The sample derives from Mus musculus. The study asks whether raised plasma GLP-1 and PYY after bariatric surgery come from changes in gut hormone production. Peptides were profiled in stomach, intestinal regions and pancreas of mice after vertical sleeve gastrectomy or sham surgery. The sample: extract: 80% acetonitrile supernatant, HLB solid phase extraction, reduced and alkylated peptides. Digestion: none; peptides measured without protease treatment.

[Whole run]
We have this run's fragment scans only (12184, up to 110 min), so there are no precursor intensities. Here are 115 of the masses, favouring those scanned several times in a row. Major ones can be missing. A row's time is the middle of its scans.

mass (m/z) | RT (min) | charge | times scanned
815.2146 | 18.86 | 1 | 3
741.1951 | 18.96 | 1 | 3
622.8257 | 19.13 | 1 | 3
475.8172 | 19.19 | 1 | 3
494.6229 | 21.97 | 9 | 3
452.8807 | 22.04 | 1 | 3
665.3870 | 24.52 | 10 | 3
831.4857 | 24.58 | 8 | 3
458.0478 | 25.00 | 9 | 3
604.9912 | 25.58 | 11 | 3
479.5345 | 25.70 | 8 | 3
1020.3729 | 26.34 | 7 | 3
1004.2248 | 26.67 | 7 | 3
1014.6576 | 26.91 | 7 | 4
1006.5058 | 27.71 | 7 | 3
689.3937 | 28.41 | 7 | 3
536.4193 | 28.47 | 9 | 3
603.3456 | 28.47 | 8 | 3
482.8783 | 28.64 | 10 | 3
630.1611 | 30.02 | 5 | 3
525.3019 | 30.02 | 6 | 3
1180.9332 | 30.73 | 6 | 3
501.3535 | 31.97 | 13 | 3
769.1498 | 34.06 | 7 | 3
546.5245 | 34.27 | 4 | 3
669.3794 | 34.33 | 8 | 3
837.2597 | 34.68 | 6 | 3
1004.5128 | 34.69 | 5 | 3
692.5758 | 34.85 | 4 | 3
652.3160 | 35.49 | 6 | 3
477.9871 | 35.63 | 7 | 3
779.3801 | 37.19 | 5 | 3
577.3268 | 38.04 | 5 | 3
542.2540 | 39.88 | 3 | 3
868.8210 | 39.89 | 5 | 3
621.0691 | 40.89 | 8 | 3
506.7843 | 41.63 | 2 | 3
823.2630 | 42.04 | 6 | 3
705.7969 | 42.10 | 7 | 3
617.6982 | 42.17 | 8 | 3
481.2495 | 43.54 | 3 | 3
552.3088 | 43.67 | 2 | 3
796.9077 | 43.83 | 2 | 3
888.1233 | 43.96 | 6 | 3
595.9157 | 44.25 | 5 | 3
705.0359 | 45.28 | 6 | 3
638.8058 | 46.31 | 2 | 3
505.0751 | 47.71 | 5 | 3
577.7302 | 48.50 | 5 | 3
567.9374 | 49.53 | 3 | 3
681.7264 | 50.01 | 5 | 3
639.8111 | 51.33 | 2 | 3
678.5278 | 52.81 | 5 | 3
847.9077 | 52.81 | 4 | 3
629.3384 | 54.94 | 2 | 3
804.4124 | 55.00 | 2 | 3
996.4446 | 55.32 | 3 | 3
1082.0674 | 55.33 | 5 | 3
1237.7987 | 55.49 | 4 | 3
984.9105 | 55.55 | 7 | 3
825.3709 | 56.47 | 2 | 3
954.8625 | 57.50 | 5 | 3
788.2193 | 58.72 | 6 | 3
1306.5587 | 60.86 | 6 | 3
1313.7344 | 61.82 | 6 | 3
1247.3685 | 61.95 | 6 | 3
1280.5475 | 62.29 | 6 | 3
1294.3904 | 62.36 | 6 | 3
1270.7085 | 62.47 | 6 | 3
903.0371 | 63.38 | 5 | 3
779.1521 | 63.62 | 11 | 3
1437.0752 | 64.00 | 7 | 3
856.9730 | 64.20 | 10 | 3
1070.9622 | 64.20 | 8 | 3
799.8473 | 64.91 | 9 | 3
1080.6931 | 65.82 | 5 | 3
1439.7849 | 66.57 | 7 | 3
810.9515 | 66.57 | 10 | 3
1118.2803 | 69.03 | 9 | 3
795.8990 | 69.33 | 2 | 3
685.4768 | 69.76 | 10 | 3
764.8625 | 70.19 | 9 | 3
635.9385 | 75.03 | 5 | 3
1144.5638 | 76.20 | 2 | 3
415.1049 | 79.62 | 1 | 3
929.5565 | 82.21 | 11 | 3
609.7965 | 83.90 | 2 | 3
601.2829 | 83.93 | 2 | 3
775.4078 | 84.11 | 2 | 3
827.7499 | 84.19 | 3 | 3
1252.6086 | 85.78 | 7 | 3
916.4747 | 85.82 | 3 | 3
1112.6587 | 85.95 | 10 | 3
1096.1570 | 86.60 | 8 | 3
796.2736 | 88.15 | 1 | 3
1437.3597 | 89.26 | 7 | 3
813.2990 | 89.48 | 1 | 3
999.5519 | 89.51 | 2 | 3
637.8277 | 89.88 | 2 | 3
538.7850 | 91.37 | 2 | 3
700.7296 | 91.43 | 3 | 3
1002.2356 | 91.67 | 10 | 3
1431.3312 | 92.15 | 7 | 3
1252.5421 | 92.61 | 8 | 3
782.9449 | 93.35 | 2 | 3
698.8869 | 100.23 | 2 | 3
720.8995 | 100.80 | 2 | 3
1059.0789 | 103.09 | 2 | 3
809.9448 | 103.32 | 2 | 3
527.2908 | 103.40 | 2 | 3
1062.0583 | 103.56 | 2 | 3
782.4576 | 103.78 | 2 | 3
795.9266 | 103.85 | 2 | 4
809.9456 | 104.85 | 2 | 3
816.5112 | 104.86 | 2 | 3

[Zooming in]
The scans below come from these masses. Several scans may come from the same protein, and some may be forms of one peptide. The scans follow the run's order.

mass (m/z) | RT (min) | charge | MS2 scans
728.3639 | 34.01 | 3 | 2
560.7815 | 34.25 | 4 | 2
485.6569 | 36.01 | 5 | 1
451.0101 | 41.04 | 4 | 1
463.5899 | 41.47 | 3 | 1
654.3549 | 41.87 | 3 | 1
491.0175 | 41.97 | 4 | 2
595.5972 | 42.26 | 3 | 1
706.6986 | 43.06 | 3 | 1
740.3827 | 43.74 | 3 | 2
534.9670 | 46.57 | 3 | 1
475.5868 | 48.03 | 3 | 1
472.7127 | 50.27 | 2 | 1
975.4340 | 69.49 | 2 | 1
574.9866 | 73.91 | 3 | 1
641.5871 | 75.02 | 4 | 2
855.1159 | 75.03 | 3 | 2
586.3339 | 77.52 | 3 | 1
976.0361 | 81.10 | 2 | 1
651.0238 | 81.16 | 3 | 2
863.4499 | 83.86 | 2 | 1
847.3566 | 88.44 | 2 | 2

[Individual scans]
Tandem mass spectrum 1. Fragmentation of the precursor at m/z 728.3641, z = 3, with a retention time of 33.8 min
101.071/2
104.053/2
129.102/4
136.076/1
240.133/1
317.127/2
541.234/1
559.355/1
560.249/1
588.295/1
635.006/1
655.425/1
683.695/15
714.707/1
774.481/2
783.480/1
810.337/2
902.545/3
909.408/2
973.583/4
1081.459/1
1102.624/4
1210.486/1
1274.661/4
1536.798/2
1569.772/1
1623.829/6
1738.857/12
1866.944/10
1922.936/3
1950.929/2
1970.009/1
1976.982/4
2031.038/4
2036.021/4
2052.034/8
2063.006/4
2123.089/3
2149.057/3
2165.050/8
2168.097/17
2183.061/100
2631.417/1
Suggested sequence: MGQKDSYVGDEAQSKRGILT
Match confidence: almost certain
Protein: Actin, cytoplasmic 1 (Actb, P60710) (or a close relative)
Peak labels:
y5	559.355
y7	774.481
y8	902.545
y9	973.583
y10	1102.624
y12	1274.661
y14	1536.798
y15	1623.829
y16	1738.857
y17	1866.944
y19	2052.034
b3	317.127
b5	560.249
b7	810.337
b8	909.408
b10	1081.459
b10++	541.234
b18	1950.929
y18-H2O	1976.982
a18	1922.936
precursor	2183.061
immonium Q	101.071
immonium M	104.053
immonium Y	136.076

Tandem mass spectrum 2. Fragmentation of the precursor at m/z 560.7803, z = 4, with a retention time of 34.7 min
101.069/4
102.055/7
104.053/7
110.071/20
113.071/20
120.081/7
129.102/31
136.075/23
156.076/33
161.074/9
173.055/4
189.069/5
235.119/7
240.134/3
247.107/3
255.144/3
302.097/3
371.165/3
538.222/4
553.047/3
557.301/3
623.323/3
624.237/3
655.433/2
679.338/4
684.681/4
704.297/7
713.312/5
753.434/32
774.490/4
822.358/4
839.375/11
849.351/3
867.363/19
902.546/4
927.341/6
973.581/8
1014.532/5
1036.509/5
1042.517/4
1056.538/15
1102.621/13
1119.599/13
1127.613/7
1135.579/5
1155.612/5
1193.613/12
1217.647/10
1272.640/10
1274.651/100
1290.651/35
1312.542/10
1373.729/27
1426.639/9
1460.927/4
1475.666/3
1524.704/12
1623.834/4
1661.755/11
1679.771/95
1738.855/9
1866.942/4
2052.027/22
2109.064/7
Against scan 1, the neutral mass is about 57.02 Da heavier. Recurring here: scan 1's y8, y9, y10, y12, y15, y16, y17 and y19. Moved by the same mass: scan 1's b7 to 867.363 (b8 here).
Suggested sequence: GMGQKDSYVGDEAQSKRGILT
Match confidence: almost certain
Protein: Actin, cytoplasmic 1 (Actb, P60710) (or a close relative)
Peak labels:
y7	774.490
y8	902.546
y9	973.581
y10	1102.621
y11	1217.647
y12	1274.651
y13	1373.729
y15	1623.834
y16	1738.855
y17	1866.942
y19	2052.027
y19+++	684.681
b2	189.069
b7	704.297
b8	867.363
y1-H2O	102.055
b8-H2O	849.351
a2	161.074
a8	839.375
internal GDE	302.097
immonium Q	101.069
immonium M	104.053
immonium Y	136.075

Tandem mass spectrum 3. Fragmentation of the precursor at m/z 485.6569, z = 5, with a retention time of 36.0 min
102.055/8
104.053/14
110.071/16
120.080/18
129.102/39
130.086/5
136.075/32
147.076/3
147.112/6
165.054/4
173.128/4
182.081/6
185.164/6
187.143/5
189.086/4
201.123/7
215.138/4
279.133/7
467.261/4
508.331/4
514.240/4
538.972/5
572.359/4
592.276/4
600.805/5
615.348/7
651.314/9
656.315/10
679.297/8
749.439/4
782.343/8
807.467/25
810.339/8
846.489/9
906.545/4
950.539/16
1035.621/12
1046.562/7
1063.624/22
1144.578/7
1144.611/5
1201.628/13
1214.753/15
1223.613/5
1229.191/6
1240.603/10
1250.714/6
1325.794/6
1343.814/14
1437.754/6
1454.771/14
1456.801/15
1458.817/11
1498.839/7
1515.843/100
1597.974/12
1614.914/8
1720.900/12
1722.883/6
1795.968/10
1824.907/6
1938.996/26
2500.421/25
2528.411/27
Relative to scan 1, the neutral mass is about 241.18 Da heavier. Recurring here: scan 1's b7. Shifted by that mass: scan 1's y9 to 1214.753 (y11 here), y12 to 1515.843 (y14 here).
Suggested sequence: MGQKDSYVGDEAQSKRGILTLK
Match confidence: highly likely
Protein: Actin, cytoplasmic 1 (Actb, P60710) (or a close relative)
Peak labels:
y1	147.112
y9++	508.331
y10++	572.359
y11	1214.753
y13	1458.817
y14	1515.843
y15	1614.914
y15+++	538.972
b7	810.339
y1-H2O	129.102
y1-NH3	130.086
y12-H2O	1325.794
a7	782.343
immonium E	102.055
immonium M	104.053
immonium Y	136.075

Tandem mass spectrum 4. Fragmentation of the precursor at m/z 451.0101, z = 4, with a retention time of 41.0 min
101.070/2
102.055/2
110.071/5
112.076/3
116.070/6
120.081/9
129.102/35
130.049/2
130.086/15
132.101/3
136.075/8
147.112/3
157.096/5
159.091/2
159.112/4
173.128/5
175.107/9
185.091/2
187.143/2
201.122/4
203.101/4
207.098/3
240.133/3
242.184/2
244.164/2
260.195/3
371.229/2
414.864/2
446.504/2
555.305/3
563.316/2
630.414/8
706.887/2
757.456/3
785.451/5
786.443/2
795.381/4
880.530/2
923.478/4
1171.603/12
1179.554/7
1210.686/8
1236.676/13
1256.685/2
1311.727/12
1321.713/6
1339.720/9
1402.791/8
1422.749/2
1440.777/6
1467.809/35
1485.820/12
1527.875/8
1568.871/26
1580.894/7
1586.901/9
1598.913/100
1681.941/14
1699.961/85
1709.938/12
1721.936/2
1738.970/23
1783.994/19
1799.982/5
Suggested sequence: TTAEREIVRDIKEKL
Match confidence: almost certain
Protein: Actin, cytoplasmic 1 (Actb, P60710) (or a close relative)
Peak labels:
y1	132.101
y2	260.195
y5	630.414
y12	1527.875
y13	1598.913
y14	1699.961
b2	203.101
b10	1171.603
b12++	706.887
y2-H2O	242.184
y3-H2O	371.229
y13-H2O	1580.894
y14-H2O	1681.941
b2-H2O	185.091
a2	175.107
precursor-H2O++++	446.504
immonium E	102.055

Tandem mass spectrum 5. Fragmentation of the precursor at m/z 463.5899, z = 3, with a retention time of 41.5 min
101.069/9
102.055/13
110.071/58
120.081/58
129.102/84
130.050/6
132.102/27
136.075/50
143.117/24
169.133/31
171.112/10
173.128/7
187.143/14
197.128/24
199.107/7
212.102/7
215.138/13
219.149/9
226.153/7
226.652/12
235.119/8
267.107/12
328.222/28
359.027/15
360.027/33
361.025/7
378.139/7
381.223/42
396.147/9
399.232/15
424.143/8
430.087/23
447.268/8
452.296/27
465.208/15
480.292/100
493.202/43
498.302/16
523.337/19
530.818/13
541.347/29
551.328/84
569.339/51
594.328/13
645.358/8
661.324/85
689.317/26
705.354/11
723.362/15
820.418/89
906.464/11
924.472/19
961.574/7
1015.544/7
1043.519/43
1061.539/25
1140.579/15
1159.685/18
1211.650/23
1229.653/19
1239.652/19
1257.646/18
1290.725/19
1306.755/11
Suggested sequence: ELRVAPEEHPVL
Match confidence: almost certain
Protein: Actin, cytoplasmic 1 (Actb, P60710) (or a close relative)
Peak labels:
y1	132.102
y3	328.222
y5	594.328
y6	723.362
y7	820.418
b3	399.232
b4	498.302
b5	569.339
b8	924.472
b9	1061.539
b11	1257.646
y4-H2O	447.268
y6-H2O	705.354
b3-H2O	381.223
b4-H2O	480.292
b5-H2O	551.328
b8-H2O	906.464
b9-H2O	1043.519
b10-H2O	1140.579
b11-H2O	1239.652
a1	102.055
a2	215.138
a5	541.347
a11	1229.653
internal VA-CO	143.117
internal PV-CO	169.133
internal VA	171.112
internal PV	197.128
internal HP	235.119
internal EH	267.107
internal EEH-H2O	378.139
internal EEH	396.147
internal PEEH	493.202
immonium H	110.071

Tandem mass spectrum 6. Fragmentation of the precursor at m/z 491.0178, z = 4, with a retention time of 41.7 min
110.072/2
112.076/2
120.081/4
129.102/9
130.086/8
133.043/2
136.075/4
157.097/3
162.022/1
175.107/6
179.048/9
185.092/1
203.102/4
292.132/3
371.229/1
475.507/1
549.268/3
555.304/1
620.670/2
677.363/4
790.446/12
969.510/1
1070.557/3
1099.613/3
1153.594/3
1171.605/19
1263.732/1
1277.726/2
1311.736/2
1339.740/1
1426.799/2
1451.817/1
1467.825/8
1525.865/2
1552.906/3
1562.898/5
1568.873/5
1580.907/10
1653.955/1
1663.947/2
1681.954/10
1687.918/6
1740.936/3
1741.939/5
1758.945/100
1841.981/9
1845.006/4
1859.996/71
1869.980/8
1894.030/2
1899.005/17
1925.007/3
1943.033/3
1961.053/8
Relative to scan 4, the neutral mass is about 160.03 Da heavier. Shared peaks include scan 4's b2 and b10. Shifted by that mass: scan 4's y1 to 292.132 (y2 here), y5 to 790.446 (y6 here), y12 to 1687.918 (y13 here), y13 to 1758.945 (y14 here), y14 to 1859.996 (y15 here).
Suggested sequence: TTAEREIVRDIKEKLC(cam)
Match confidence: almost certain
Protein: Actin, cytoplasmic 1 (Actb, P60710) (or a close relative)
Peak labels:
y1	179.048
y2	292.132
y4	549.268
y5	677.363
y6	790.446
y13	1687.918
y14	1758.945
y15	1859.996
y15+++	620.670
b2	203.102
b10	1171.605
y14-H2O	1740.936
y15-H2O	1841.981
b2-H2O	185.092
b10-H2O	1153.594
a2	175.107
precursor	1961.053
internal IKE	371.229
immonium C(cam)	133.043
y14-H2O 13C	1741.939

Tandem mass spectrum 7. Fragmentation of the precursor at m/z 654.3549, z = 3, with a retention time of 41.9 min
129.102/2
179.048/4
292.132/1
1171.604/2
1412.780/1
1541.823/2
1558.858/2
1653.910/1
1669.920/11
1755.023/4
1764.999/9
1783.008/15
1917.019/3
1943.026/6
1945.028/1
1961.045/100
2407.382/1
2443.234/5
Same neutral mass as scan 6, at another charge and at about the same time. The peaks in common include that scan's b10, y1 and y2.
Suggested sequence: TTAEREIVRDIKEKLC(cam)
Match confidence: highly likely
Protein: Actin, cytoplasmic 1 (Actb, P60710) (or a close relative)
Peak labels:
y1	179.048
y2	292.132
y12	1558.858
b10	1171.604
b12	1412.780
b13	1541.823
b14	1669.920
b15	1783.008
b15-H2O	1764.999
precursor	1961.045

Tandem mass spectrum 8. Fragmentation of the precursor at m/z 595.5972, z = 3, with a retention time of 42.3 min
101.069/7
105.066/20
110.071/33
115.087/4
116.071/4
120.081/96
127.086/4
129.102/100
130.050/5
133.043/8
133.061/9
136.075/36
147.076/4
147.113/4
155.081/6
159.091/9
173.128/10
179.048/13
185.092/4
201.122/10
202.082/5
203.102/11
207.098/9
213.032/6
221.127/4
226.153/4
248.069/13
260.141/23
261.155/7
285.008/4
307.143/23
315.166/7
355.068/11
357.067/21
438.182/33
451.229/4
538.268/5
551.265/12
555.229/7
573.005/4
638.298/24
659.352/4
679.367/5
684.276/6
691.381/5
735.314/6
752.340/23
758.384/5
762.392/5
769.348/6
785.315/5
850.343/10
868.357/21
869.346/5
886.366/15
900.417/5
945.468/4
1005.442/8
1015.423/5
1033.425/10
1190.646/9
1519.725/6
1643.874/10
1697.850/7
Suggested sequence: SC(cam)GIHETTFNSIMKC(cam)
Match confidence: almost certain
Protein: Actin, cytoplasmic 1 (Actb, P60710) (or a close relative)
Peak labels:
y1	179.048
y2	307.143
y3	438.182
y4	551.265
y5	638.298
y6	752.340
y13++	769.348
b2	248.069
b5	555.229
b6	684.276
b7	785.315
b8	886.366
b9	1033.425
y6-NH3	735.314
b8-H2O	868.357
b9-H2O	1015.423
a9	1005.442
internal SI-CO	173.128
internal TT-H2O	185.092
internal SI	201.122
internal NS	202.082
internal TT	203.102
internal MK	260.141
internal NSI	315.166
immonium H	110.071
immonium F	120.081
immonium C(cam)	133.043

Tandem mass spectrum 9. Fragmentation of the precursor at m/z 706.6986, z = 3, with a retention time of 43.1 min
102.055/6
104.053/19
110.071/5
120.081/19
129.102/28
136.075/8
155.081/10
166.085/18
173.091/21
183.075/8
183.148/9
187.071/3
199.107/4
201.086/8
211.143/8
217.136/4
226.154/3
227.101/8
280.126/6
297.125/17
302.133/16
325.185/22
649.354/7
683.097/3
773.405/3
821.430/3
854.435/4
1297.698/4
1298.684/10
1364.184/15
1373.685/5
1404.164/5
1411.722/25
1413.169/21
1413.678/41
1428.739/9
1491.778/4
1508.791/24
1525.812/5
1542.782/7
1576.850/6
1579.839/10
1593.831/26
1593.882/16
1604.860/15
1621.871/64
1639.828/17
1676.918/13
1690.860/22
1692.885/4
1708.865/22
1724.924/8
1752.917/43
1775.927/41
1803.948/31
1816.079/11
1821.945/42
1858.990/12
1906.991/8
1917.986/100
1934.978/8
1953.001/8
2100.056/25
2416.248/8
Suggested sequence: EAPLNPKANREKMTQIMF
Match confidence: highly likely
Protein: Actin, cytoplasmic 1 (Actb, P60710) (or a close relative)
Peak labels:
y1	166.085
y2	297.125
y13	1593.831
y14++	854.435
y16	1917.986
b2	201.086
b8	821.430
b15	1708.865
b16	1821.945
b17	1953.001
b2-H2O	183.075
b3-H2O	280.126
b15-H2O	1690.860
b16-H2O	1803.948
b17-H2O	1934.978
a1	102.055
a2	173.091
internal PLN	325.185
immonium M	104.053
immonium F	120.081

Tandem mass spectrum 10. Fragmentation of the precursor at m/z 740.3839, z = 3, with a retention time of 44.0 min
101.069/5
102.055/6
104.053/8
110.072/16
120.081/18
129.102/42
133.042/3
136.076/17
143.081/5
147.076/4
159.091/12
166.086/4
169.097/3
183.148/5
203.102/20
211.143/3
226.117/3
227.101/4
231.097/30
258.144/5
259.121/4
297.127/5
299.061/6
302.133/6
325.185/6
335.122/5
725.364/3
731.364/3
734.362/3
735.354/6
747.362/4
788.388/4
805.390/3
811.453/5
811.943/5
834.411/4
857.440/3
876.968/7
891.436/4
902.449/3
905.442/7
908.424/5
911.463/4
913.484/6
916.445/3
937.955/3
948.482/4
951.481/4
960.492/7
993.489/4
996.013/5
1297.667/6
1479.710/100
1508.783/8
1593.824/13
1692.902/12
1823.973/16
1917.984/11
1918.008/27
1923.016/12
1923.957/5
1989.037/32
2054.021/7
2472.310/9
Relative to scan 9, this peptide measures about 101.06 Da heavier. Recurring here: scan 9's y1, y2, y13 and y16. Moved by the same mass: that scan's b2 to 302.133 (b3 here), b16 to 1923.016 (b17 here).
Suggested sequence: TEAPLNPKANREKMTQIMF
Match confidence: highly likely
Protein: Actin, cytoplasmic 1 (Actb, P60710) (or a close relative)
Peak labels:
y1	166.086
y2	297.127
y13	1593.824
y16	1918.008
y17	1989.037
b2	231.097
b3	302.133
b17	1923.016
a2	203.102
internal PLN	325.185
immonium E	102.055
immonium M	104.053
immonium F	120.081

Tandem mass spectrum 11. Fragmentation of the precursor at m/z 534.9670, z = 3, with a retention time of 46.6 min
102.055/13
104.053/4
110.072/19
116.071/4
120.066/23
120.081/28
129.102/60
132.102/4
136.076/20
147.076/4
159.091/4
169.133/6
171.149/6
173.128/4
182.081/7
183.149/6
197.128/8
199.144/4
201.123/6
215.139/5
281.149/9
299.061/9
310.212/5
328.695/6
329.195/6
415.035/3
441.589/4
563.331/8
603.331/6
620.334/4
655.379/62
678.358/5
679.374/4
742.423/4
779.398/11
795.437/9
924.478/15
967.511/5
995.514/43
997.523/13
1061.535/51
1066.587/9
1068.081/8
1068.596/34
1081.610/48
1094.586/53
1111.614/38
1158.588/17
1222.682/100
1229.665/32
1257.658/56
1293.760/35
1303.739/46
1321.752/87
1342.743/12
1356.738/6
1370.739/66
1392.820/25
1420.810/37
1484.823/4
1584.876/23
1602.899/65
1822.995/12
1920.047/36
Against scan 5, the neutral mass is about 214.13 Da heavier. Recurring here: that scan's b8, b9 and b11.
Suggested sequence: ELRVAPEEHPVLLT
Match confidence: almost certain
Protein: Actin, cytoplasmic 1 (Actb, P60710) (or a close relative)
Peak labels:
y1	120.066
b7	795.437
b8	924.478
b9	1061.535
b10	1158.588
b11	1257.658
b12	1370.739
b13++	742.423
y12-H2O	1342.743
b11-H2O++	620.334
a1	102.055
a2	215.139
a11	1229.665
internal PVL	310.212
immonium H	110.072

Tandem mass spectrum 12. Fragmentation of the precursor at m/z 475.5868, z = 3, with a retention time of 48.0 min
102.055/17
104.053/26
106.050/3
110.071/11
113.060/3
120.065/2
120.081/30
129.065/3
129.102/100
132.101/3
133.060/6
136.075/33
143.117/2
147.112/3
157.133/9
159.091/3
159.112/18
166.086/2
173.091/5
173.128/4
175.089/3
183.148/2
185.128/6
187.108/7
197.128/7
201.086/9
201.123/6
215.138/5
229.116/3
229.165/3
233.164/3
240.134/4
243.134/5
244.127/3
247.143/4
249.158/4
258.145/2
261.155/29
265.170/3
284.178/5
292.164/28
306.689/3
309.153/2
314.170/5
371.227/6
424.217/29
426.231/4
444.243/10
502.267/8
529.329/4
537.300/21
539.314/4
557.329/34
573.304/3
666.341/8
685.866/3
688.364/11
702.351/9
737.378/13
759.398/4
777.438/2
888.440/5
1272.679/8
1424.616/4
Suggested sequence: SVKEIMAEIYKN
Match confidence: almost certain
Protein: Cathepsin B (Ctsb, P10605)
Peak labels:
y1	133.060
y2	261.155
y3	424.217
y4	537.300
y5	666.341
y6	737.378
b2	187.108
b4	444.243
b5	557.329
b6	688.364
b7	759.398
b8	888.440
y2-NH3	244.127
b4-H2O	426.231
b5-H2O	539.314
a2	159.112
a5	529.329
internal AE-CO	173.091
internal AE	201.086
internal EI-CO	215.138
internal KE-H2O	240.134
internal EI	243.134
internal KE	258.145
internal YK	292.164
internal AEI	314.170
internal KEI	371.227
internal KEIM	502.267
immonium E	102.055
immonium M	104.053
immonium Y	136.075

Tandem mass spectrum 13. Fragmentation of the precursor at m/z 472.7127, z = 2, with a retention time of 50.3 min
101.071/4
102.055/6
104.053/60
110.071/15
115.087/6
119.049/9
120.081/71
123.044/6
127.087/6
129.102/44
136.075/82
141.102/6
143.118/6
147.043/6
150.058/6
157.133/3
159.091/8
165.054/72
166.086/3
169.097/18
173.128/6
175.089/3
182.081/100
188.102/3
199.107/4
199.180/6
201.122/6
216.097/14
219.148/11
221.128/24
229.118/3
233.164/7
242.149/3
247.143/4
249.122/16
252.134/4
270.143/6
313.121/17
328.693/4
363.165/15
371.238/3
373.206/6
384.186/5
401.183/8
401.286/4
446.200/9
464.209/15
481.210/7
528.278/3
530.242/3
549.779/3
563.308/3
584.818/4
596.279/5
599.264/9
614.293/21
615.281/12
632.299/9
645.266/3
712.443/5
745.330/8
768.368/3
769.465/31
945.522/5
Suggested sequence: TFNTPAMY
Match confidence: almost certain
Protein: Actin, cytoplasmic 1 (Actb, P60710) (or a close relative)
Peak labels:
y1	182.081
y2	313.121
y4	481.210
b2	249.122
b3	363.165
b4	464.209
b6	632.299
b4-H2O	446.200
b6-H2O	614.293
b6-NH3	615.281
b7-H2O	745.330
a2	221.128
internal PA-CO	141.102
internal PA	169.097
internal NT-CO	188.102
internal TP	199.107
internal NT	216.097
internal TPA-H2O	252.134
internal TPA	270.143
internal NTPA	384.186
internal TPAM	401.183
immonium M	104.053
immonium F	120.081
immonium Y	136.075

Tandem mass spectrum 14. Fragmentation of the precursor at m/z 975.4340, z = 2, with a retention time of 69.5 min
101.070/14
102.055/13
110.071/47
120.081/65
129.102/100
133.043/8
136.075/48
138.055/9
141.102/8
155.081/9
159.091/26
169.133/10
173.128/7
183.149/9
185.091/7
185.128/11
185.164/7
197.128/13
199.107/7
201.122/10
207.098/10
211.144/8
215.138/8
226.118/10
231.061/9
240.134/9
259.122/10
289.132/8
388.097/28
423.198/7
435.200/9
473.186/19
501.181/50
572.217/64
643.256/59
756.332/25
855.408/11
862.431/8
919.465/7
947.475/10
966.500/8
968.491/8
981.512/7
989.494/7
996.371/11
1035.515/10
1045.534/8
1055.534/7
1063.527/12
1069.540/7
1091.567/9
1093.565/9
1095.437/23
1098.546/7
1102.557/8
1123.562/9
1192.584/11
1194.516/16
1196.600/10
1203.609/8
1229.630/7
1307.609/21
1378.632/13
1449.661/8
Suggested sequence: (ac)-DDDIAALVVDNGSGMC(cam)KAG
Match confidence: highly likely
Protein: Actin, cytoplasmic 1 (Actb, P60710)
Peak labels:
y4	435.200
y10	996.371
y11	1095.437
y12	1194.516
y13	1307.609
y14	1378.632
y15	1449.661
b3	388.097
b4	501.181
b5	572.217
b6	643.256
b7	756.332
b8	855.408
a4	473.186
immonium C(cam)	133.043

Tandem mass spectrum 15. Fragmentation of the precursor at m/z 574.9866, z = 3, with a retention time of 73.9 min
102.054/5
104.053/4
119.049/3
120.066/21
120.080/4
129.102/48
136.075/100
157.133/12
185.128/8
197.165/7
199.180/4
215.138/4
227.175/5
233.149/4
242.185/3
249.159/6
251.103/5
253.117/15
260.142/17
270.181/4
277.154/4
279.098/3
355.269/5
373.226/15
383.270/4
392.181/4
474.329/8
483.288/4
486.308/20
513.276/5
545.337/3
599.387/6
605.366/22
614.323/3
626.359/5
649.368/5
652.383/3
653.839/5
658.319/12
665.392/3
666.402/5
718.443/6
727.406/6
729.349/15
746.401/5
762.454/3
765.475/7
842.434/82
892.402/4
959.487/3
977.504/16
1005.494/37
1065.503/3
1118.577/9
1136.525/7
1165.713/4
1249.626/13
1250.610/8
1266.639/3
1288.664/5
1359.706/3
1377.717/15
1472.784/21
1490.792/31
Suggested sequence: LAGRDLTDYLMKILT
Match confidence: almost certain
Protein: Actin, cytoplasmic 1 (Actb, P60710) (or a close relative)
Peak labels:
y1	120.066
y2	233.149
y4	474.329
y5	605.366
y6	718.443
b2	185.128
b5	513.276
b6	626.359
b7	727.406
b8	842.434
b9	1005.494
b10	1118.577
b11	1249.626
b12	1377.717
b13	1490.792
y1-H2O	102.054
y2-H2O	215.138
b12-H2O	1359.706
b13-H2O	1472.784
a2	157.133
a9	977.504
internal IL-CO	199.180
internal IL	227.175
internal KI	242.185
internal YL-CO	249.159
internal DY-CO	251.103
internal MK	260.142
internal YL	277.154
internal DY	279.098
internal KIL	355.269
internal LMK	373.226
internal DYL	392.181
internal LMKI	486.308
immonium M	104.053
immonium Y	136.075

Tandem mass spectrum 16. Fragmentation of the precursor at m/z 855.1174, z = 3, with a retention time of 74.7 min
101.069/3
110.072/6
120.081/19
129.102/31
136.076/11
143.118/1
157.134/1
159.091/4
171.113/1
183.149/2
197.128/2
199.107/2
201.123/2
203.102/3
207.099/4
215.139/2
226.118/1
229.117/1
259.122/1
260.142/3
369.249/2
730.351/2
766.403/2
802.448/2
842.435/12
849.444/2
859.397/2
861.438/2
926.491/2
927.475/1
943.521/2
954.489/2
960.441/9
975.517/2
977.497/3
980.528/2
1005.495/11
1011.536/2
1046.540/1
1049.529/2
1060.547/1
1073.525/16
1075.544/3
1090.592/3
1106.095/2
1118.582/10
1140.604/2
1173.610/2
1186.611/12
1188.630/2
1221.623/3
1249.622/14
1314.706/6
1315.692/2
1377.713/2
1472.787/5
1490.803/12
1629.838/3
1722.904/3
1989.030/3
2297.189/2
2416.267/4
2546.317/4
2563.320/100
Compared with scan 15, this peptide measures about 840.39 Da heavier. Recurring here: scan 15's b8, b9, b10, b11, b12 and b13. Shifted by that mass: scan 15's y1 to 960.441 (y8 here), y2 to 1073.525 (y9 here), y4 to 1314.706 (y11 here).
Suggested sequence: LAGRDLTDYLMKILTERGYSFT
Match confidence: highly likely
Protein: Actin, cytoplasmic 1 (Actb, P60710) (or a close relative)
Peak labels:
y6	730.351
y7	859.397
y8	960.441
y9	1073.525
y10	1186.611
y11	1314.706
b8	842.435
b9	1005.495
b10	1118.582
b11	1249.622
b12	1377.713
b13	1490.803
b14++	802.448
b20	2297.189
b13-H2O	1472.787
a2	157.134
a10	1090.592
a11	1221.623
precursor-NH3+++	849.444
precursor	2563.320
internal LT-H2O	197.128
internal DL-CO	201.123
internal LT	215.139
internal DL	229.117
internal MK	260.142
immonium F	120.081
immonium Y	136.076

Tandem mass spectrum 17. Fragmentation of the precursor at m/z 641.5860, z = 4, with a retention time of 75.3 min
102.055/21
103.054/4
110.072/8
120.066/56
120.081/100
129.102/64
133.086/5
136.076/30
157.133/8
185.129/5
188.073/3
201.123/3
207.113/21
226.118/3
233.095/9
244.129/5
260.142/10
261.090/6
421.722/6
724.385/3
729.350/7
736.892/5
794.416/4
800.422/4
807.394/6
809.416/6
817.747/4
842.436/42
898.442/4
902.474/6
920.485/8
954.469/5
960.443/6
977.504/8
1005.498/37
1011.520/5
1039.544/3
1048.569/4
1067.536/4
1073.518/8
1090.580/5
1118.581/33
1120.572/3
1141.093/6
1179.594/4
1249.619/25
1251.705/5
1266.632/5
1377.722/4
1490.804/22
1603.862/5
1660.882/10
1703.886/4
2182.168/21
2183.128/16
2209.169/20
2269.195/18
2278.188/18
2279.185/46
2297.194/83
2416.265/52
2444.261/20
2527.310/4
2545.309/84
The same neutral mass as scan 16, in a different charge state. The peaks in common include that scan's b9, b10, b11, b12, b13, b20, y8 and y9.
Suggested sequence: LAGRDLTDYLMKILTERGYSFT
Match confidence: highly likely
Protein: Actin, cytoplasmic 1 (Actb, P60710) (or a close relative)
Peak labels:
y1	120.066
y8	960.443
y9	1073.518
b2	185.129
b8	842.436
b8++	421.722
b9	1005.498
b10	1118.581
b11	1249.619
b12	1377.722
b13	1490.804
b20	2297.194
b21	2444.261
y1-H2O	102.055
y14-H2O	1703.886
b13-H2O++	736.892
b20-H2O	2279.185
a2	157.133
a9	977.504
a20	2269.195
a21	2416.265
internal MK	260.142
immonium F	120.081
immonium Y	136.076

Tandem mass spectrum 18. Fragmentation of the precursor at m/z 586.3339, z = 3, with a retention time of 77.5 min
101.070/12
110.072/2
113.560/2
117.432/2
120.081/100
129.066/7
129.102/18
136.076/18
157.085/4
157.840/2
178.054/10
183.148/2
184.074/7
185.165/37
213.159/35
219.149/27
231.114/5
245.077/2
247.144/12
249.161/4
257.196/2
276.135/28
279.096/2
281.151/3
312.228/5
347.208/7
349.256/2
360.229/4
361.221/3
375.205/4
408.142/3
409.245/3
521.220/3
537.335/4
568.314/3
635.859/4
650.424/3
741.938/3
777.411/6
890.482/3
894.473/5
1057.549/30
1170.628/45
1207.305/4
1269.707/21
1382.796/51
Suggested sequence: GAFVLVLYDEIKKYV
Match confidence: almost certain
Protein: ADP/ATP translocase 1 (Slc25a4, P48962)
Peak labels:
y2	281.151
y3	409.245
y4	537.335
y5	650.424
y8	1057.549
y9	1170.628
y10	1269.707
y11	1382.796
b2	129.066
b3	276.135
b4	375.205
a2	101.070
a4	347.208
internal VL-CO	185.165
internal VL	213.159
internal FV-CO	219.149
internal DE	245.077
internal FV	247.144
internal KK	257.196
internal YD	279.096
internal VLV	312.228
internal FVL	360.229
internal YDE	408.142
immonium F	120.081
immonium Y	136.076

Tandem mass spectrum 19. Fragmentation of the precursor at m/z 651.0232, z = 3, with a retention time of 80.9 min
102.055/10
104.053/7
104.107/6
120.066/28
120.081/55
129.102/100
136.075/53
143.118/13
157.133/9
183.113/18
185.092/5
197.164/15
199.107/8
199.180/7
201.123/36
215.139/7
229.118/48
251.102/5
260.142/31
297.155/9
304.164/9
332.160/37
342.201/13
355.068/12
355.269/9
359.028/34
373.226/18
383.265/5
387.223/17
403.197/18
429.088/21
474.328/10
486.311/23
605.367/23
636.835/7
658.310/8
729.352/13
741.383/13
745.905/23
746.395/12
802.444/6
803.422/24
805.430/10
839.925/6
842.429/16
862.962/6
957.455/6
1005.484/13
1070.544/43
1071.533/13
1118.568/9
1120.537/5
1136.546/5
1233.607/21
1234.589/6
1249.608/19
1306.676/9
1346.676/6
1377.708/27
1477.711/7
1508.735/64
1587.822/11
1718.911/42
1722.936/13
Compared with scan 15, this peptide measures about 228.11 Da heavier. The peaks in common include scan 15's y1, y4 and y5. Shifted by that mass: that scan's b5 to 741.383 (b7 here), b8 to 1070.544 (b10 here), b9 to 1233.607 (b11 here), b10 to 1346.676 (b12 here), b11 to 1477.711 (b13 here).
Suggested sequence: LDLAGRDLTDYLMKILT
Match confidence: almost certain
Protein: Actin, cytoplasmic 1 (Actb, P60710) (or a close relative)
Peak labels:
y1	120.066
y4	474.328
y5	605.367
y14++	805.430
y15	1722.936
b2	229.118
b3	342.201
b7	741.383
b10	1070.544
b11	1233.607
b12	1346.676
b13	1477.711
b14++	803.422
b15	1718.911
y1-H2O	102.055
y2-H2O	215.139
b14-H2O	1587.822
a2	201.123
internal KIL	355.269
internal LMK	373.226
internal LMKI	486.311
immonium M	104.053
immonium Y	136.075

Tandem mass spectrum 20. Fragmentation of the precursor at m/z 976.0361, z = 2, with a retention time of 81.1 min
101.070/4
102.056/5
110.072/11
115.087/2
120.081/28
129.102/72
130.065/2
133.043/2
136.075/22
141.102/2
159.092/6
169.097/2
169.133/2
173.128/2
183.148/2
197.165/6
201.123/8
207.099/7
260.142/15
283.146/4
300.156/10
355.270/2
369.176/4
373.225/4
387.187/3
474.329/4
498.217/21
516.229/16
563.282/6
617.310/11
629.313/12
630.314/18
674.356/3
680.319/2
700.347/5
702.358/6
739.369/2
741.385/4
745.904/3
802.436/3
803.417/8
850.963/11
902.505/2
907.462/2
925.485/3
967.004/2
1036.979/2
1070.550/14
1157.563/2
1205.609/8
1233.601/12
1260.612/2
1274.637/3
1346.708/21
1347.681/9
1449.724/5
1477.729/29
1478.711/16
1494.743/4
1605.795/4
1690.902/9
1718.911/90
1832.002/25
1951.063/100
The same neutral mass as scan 19, in a different charge state and at about the same time. Shared peaks include that scan's b7, b10, b11, b13, b14++, b15 and y4.
Suggested sequence: LDLAGRDLTDYLMKILT
Match confidence: almost certain
Protein: Actin, cytoplasmic 1 (Actb, P60710) (or a close relative)
Peak labels:
y4	474.329
b7	741.385
b10	1070.550
b11	1233.601
b11++	617.310
b12	1346.708
b13	1477.729
b13++	739.369
b14++	803.417
b15	1718.911
b16	1832.002
y1-H2O	102.056
b15-H2O++	850.963
a2	201.123
a11	1205.609
precursor	1951.063
internal DLA	300.156
internal KIL	355.270
internal LMK	373.225
immonium Y	136.075

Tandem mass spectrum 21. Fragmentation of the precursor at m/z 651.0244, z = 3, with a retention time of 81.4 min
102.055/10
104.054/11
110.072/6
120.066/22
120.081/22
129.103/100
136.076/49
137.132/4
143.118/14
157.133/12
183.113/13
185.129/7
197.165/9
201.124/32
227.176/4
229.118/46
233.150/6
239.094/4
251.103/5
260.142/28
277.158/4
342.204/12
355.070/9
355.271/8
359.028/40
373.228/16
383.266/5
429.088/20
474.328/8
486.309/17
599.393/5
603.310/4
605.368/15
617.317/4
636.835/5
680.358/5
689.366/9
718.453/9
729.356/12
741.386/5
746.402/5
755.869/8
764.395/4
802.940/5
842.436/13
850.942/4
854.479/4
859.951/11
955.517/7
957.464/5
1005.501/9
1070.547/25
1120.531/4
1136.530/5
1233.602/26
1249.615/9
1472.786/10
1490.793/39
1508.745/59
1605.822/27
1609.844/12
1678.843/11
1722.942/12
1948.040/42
The same precursor as scan 19. Recurring here: scan 19's b3, b7, b10, b11, y1, y4, y5 and y15.
Suggested sequence: LDLAGRDLTDYLMKILT
Match confidence: almost certain
Protein: Actin, cytoplasmic 1 (Actb, P60710) (or a close relative)
Peak labels:
y1	120.066
y2	233.150
y4	474.328
y5	605.368
y6	718.453
y14	1609.844
y15	1722.942
b2	229.118
b3	342.204
b7	741.386
b8	854.479
b9	955.517
b10	1070.547
b11	1233.602
b11++	617.317
b14	1605.822
b15++	859.951
y1-H2O	102.055
b15-H2O++	850.942
a2	201.124
internal KIL	355.271
internal LMK	373.228
internal LMKI	486.309
immonium M	104.054
immonium Y	136.076

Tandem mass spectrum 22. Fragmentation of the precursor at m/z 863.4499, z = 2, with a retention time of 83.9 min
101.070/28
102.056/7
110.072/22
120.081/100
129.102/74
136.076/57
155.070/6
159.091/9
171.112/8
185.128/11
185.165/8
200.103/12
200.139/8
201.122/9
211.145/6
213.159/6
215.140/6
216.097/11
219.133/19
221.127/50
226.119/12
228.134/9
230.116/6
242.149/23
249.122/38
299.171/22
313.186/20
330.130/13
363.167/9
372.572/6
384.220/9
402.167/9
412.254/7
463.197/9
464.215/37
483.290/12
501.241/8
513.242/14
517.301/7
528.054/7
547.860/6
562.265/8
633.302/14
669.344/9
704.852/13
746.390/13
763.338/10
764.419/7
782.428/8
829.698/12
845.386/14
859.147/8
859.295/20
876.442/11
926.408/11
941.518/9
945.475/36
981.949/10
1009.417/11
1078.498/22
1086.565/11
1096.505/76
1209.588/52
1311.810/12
Relative to scan 13, this peptide measures about 781.47 Da heavier. Shared peaks include scan 13's b2, b3 and b4.
Suggested sequence: TFNTPAMYVAIQAVLS
Match confidence: almost certain
Protein: Actin, cytoplasmic 1 (Actb, P60710) (or a close relative)
Peak labels:
y2	219.133
y5	517.301
b2	249.122
b3	363.167
b4	464.215
b7	763.338
b8	926.408
b10	1096.505
b11	1209.588
y2-H2O	201.122
b10-H2O	1078.498
a2	221.127
internal VA	171.112
internal AI	185.128
internal VL-CO	185.165
internal QA	200.103
internal VL	213.159
internal NT	216.097
internal IQ	242.149
internal QAV	299.171
internal AIQ	313.186
internal AIQA	384.220
internal VAIQ	412.254
internal PAMY	463.197
internal PAMYV	562.265
internal PAMYVA	633.302
immonium Q	101.070
immonium F	120.081
immonium Y	136.076

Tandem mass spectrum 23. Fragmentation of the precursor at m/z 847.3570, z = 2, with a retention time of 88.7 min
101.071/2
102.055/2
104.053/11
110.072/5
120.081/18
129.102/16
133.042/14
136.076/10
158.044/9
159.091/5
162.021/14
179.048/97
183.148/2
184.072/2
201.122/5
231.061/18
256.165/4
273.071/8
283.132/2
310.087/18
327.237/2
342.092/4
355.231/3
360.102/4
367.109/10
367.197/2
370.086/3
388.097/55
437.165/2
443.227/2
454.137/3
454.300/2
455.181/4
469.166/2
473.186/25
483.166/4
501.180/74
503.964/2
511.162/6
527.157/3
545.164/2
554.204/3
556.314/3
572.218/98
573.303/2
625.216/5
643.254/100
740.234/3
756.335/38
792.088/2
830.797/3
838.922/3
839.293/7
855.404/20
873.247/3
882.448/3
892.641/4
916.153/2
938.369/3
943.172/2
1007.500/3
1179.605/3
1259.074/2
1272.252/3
Compared with scan 14, the neutral mass is about 256.15 Da lighter. Shared peaks include scan 14's b3, b4, b5, b6, b7 and b8. Moved by the same mass: that scan's y4 to 179.048 (y1 here), y10 to 740.234 (y7 here), y11 to 839.293 (y8 here), y12 to 938.369 (y9 here).
Suggested sequence: (ac)-DDDIAALVVDNGSGMC(cam)
Match confidence: almost certain
Protein: Actin, cytoplasmic 1 (Actb, P60710)
Peak labels:
y1	179.048
y2	310.087
y3	367.109
y4	454.137
y5	511.162
y7	740.234
y8	839.293
y9	938.369
b1	158.044
b2	273.071
b3	388.097
b4	501.180
b5	572.218
b6	643.254
b7	756.335
b8	855.404
b3-H2O	370.086
b4-H2O	483.166
b5-H2O	554.204
a3	360.102
a4	473.186
internal DD	231.061
internal IAA	256.165
internal AALV	355.231
immonium M	104.053
immonium C(cam)	133.042

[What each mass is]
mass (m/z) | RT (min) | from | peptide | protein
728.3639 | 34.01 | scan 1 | MGQKDSYVGDEAQSKRGILT | Actb (or a close relative)
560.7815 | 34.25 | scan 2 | GMGQKDSYVGDEAQSKRGILT | Actb (or a close relative)
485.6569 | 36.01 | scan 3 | MGQKDSYVGDEAQSKRGILTLK | Actb (or a close relative)
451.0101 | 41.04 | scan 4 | TTAEREIVRDIKEKL | Actb (or a close relative)
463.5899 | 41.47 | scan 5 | ELRVAPEEHPVL | Actb (or a close relative)
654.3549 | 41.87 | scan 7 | TTAEREIVRDIKEKLC(cam) | Actb (or a close relative)
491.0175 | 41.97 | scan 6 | TTAEREIVRDIKEKLC(cam) | Actb (or a close relative)
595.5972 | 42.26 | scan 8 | SC(cam)GIHETTFNSIMKC(cam) | Actb (or a close relative)
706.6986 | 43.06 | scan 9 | EAPLNPKANREKMTQIMF | Actb (or a close relative)
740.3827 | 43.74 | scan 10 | TEAPLNPKANREKMTQIMF | Actb (or a close relative)
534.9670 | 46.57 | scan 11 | ELRVAPEEHPVLLT | Actb (or a close relative)
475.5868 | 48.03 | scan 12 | SVKEIMAEIYKN | Ctsb
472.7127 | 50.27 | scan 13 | TFNTPAMY | Actb (or a close relative)
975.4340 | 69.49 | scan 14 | (ac)-DDDIAALVVDNGSGMC(cam)KAG | Actb
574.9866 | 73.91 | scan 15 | LAGRDLTDYLMKILT | Actb (or a close relative)
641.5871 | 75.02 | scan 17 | LAGRDLTDYLMKILTERGYSFT | Actb (or a close relative)
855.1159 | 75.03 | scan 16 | LAGRDLTDYLMKILTERGYSFT | Actb (or a close relative)
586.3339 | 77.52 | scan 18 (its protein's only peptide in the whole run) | GAFVLVLYDEIKKYV | Slc25a4 (rests on one peptide)
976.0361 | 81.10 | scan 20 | LDLAGRDLTDYLMKILT | Actb (or a close relative)
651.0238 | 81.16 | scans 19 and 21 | LDLAGRDLTDYLMKILT | Actb (or a close relative)
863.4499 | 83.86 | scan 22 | TFNTPAMYVAIQAVLS | Actb (or a close relative)
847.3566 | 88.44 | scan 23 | (ac)-DDDIAALVVDNGSGMC(cam) | Actb

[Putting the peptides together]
- Scans 1, 2, 3, 4, 5, 6, 7, 8, 9, 10, 11, 13, 14, 15, 16, 17, 19, 20, 21, 22 and 23: 17 peptides of Actin, cytoplasmic 1 (Actb, P60710). These scans cover residues 2-20, 46-68, 93-124, 126-141, 178-217 and 271-285 of its 375 residues. 15 of the peptides could also come from a close relative.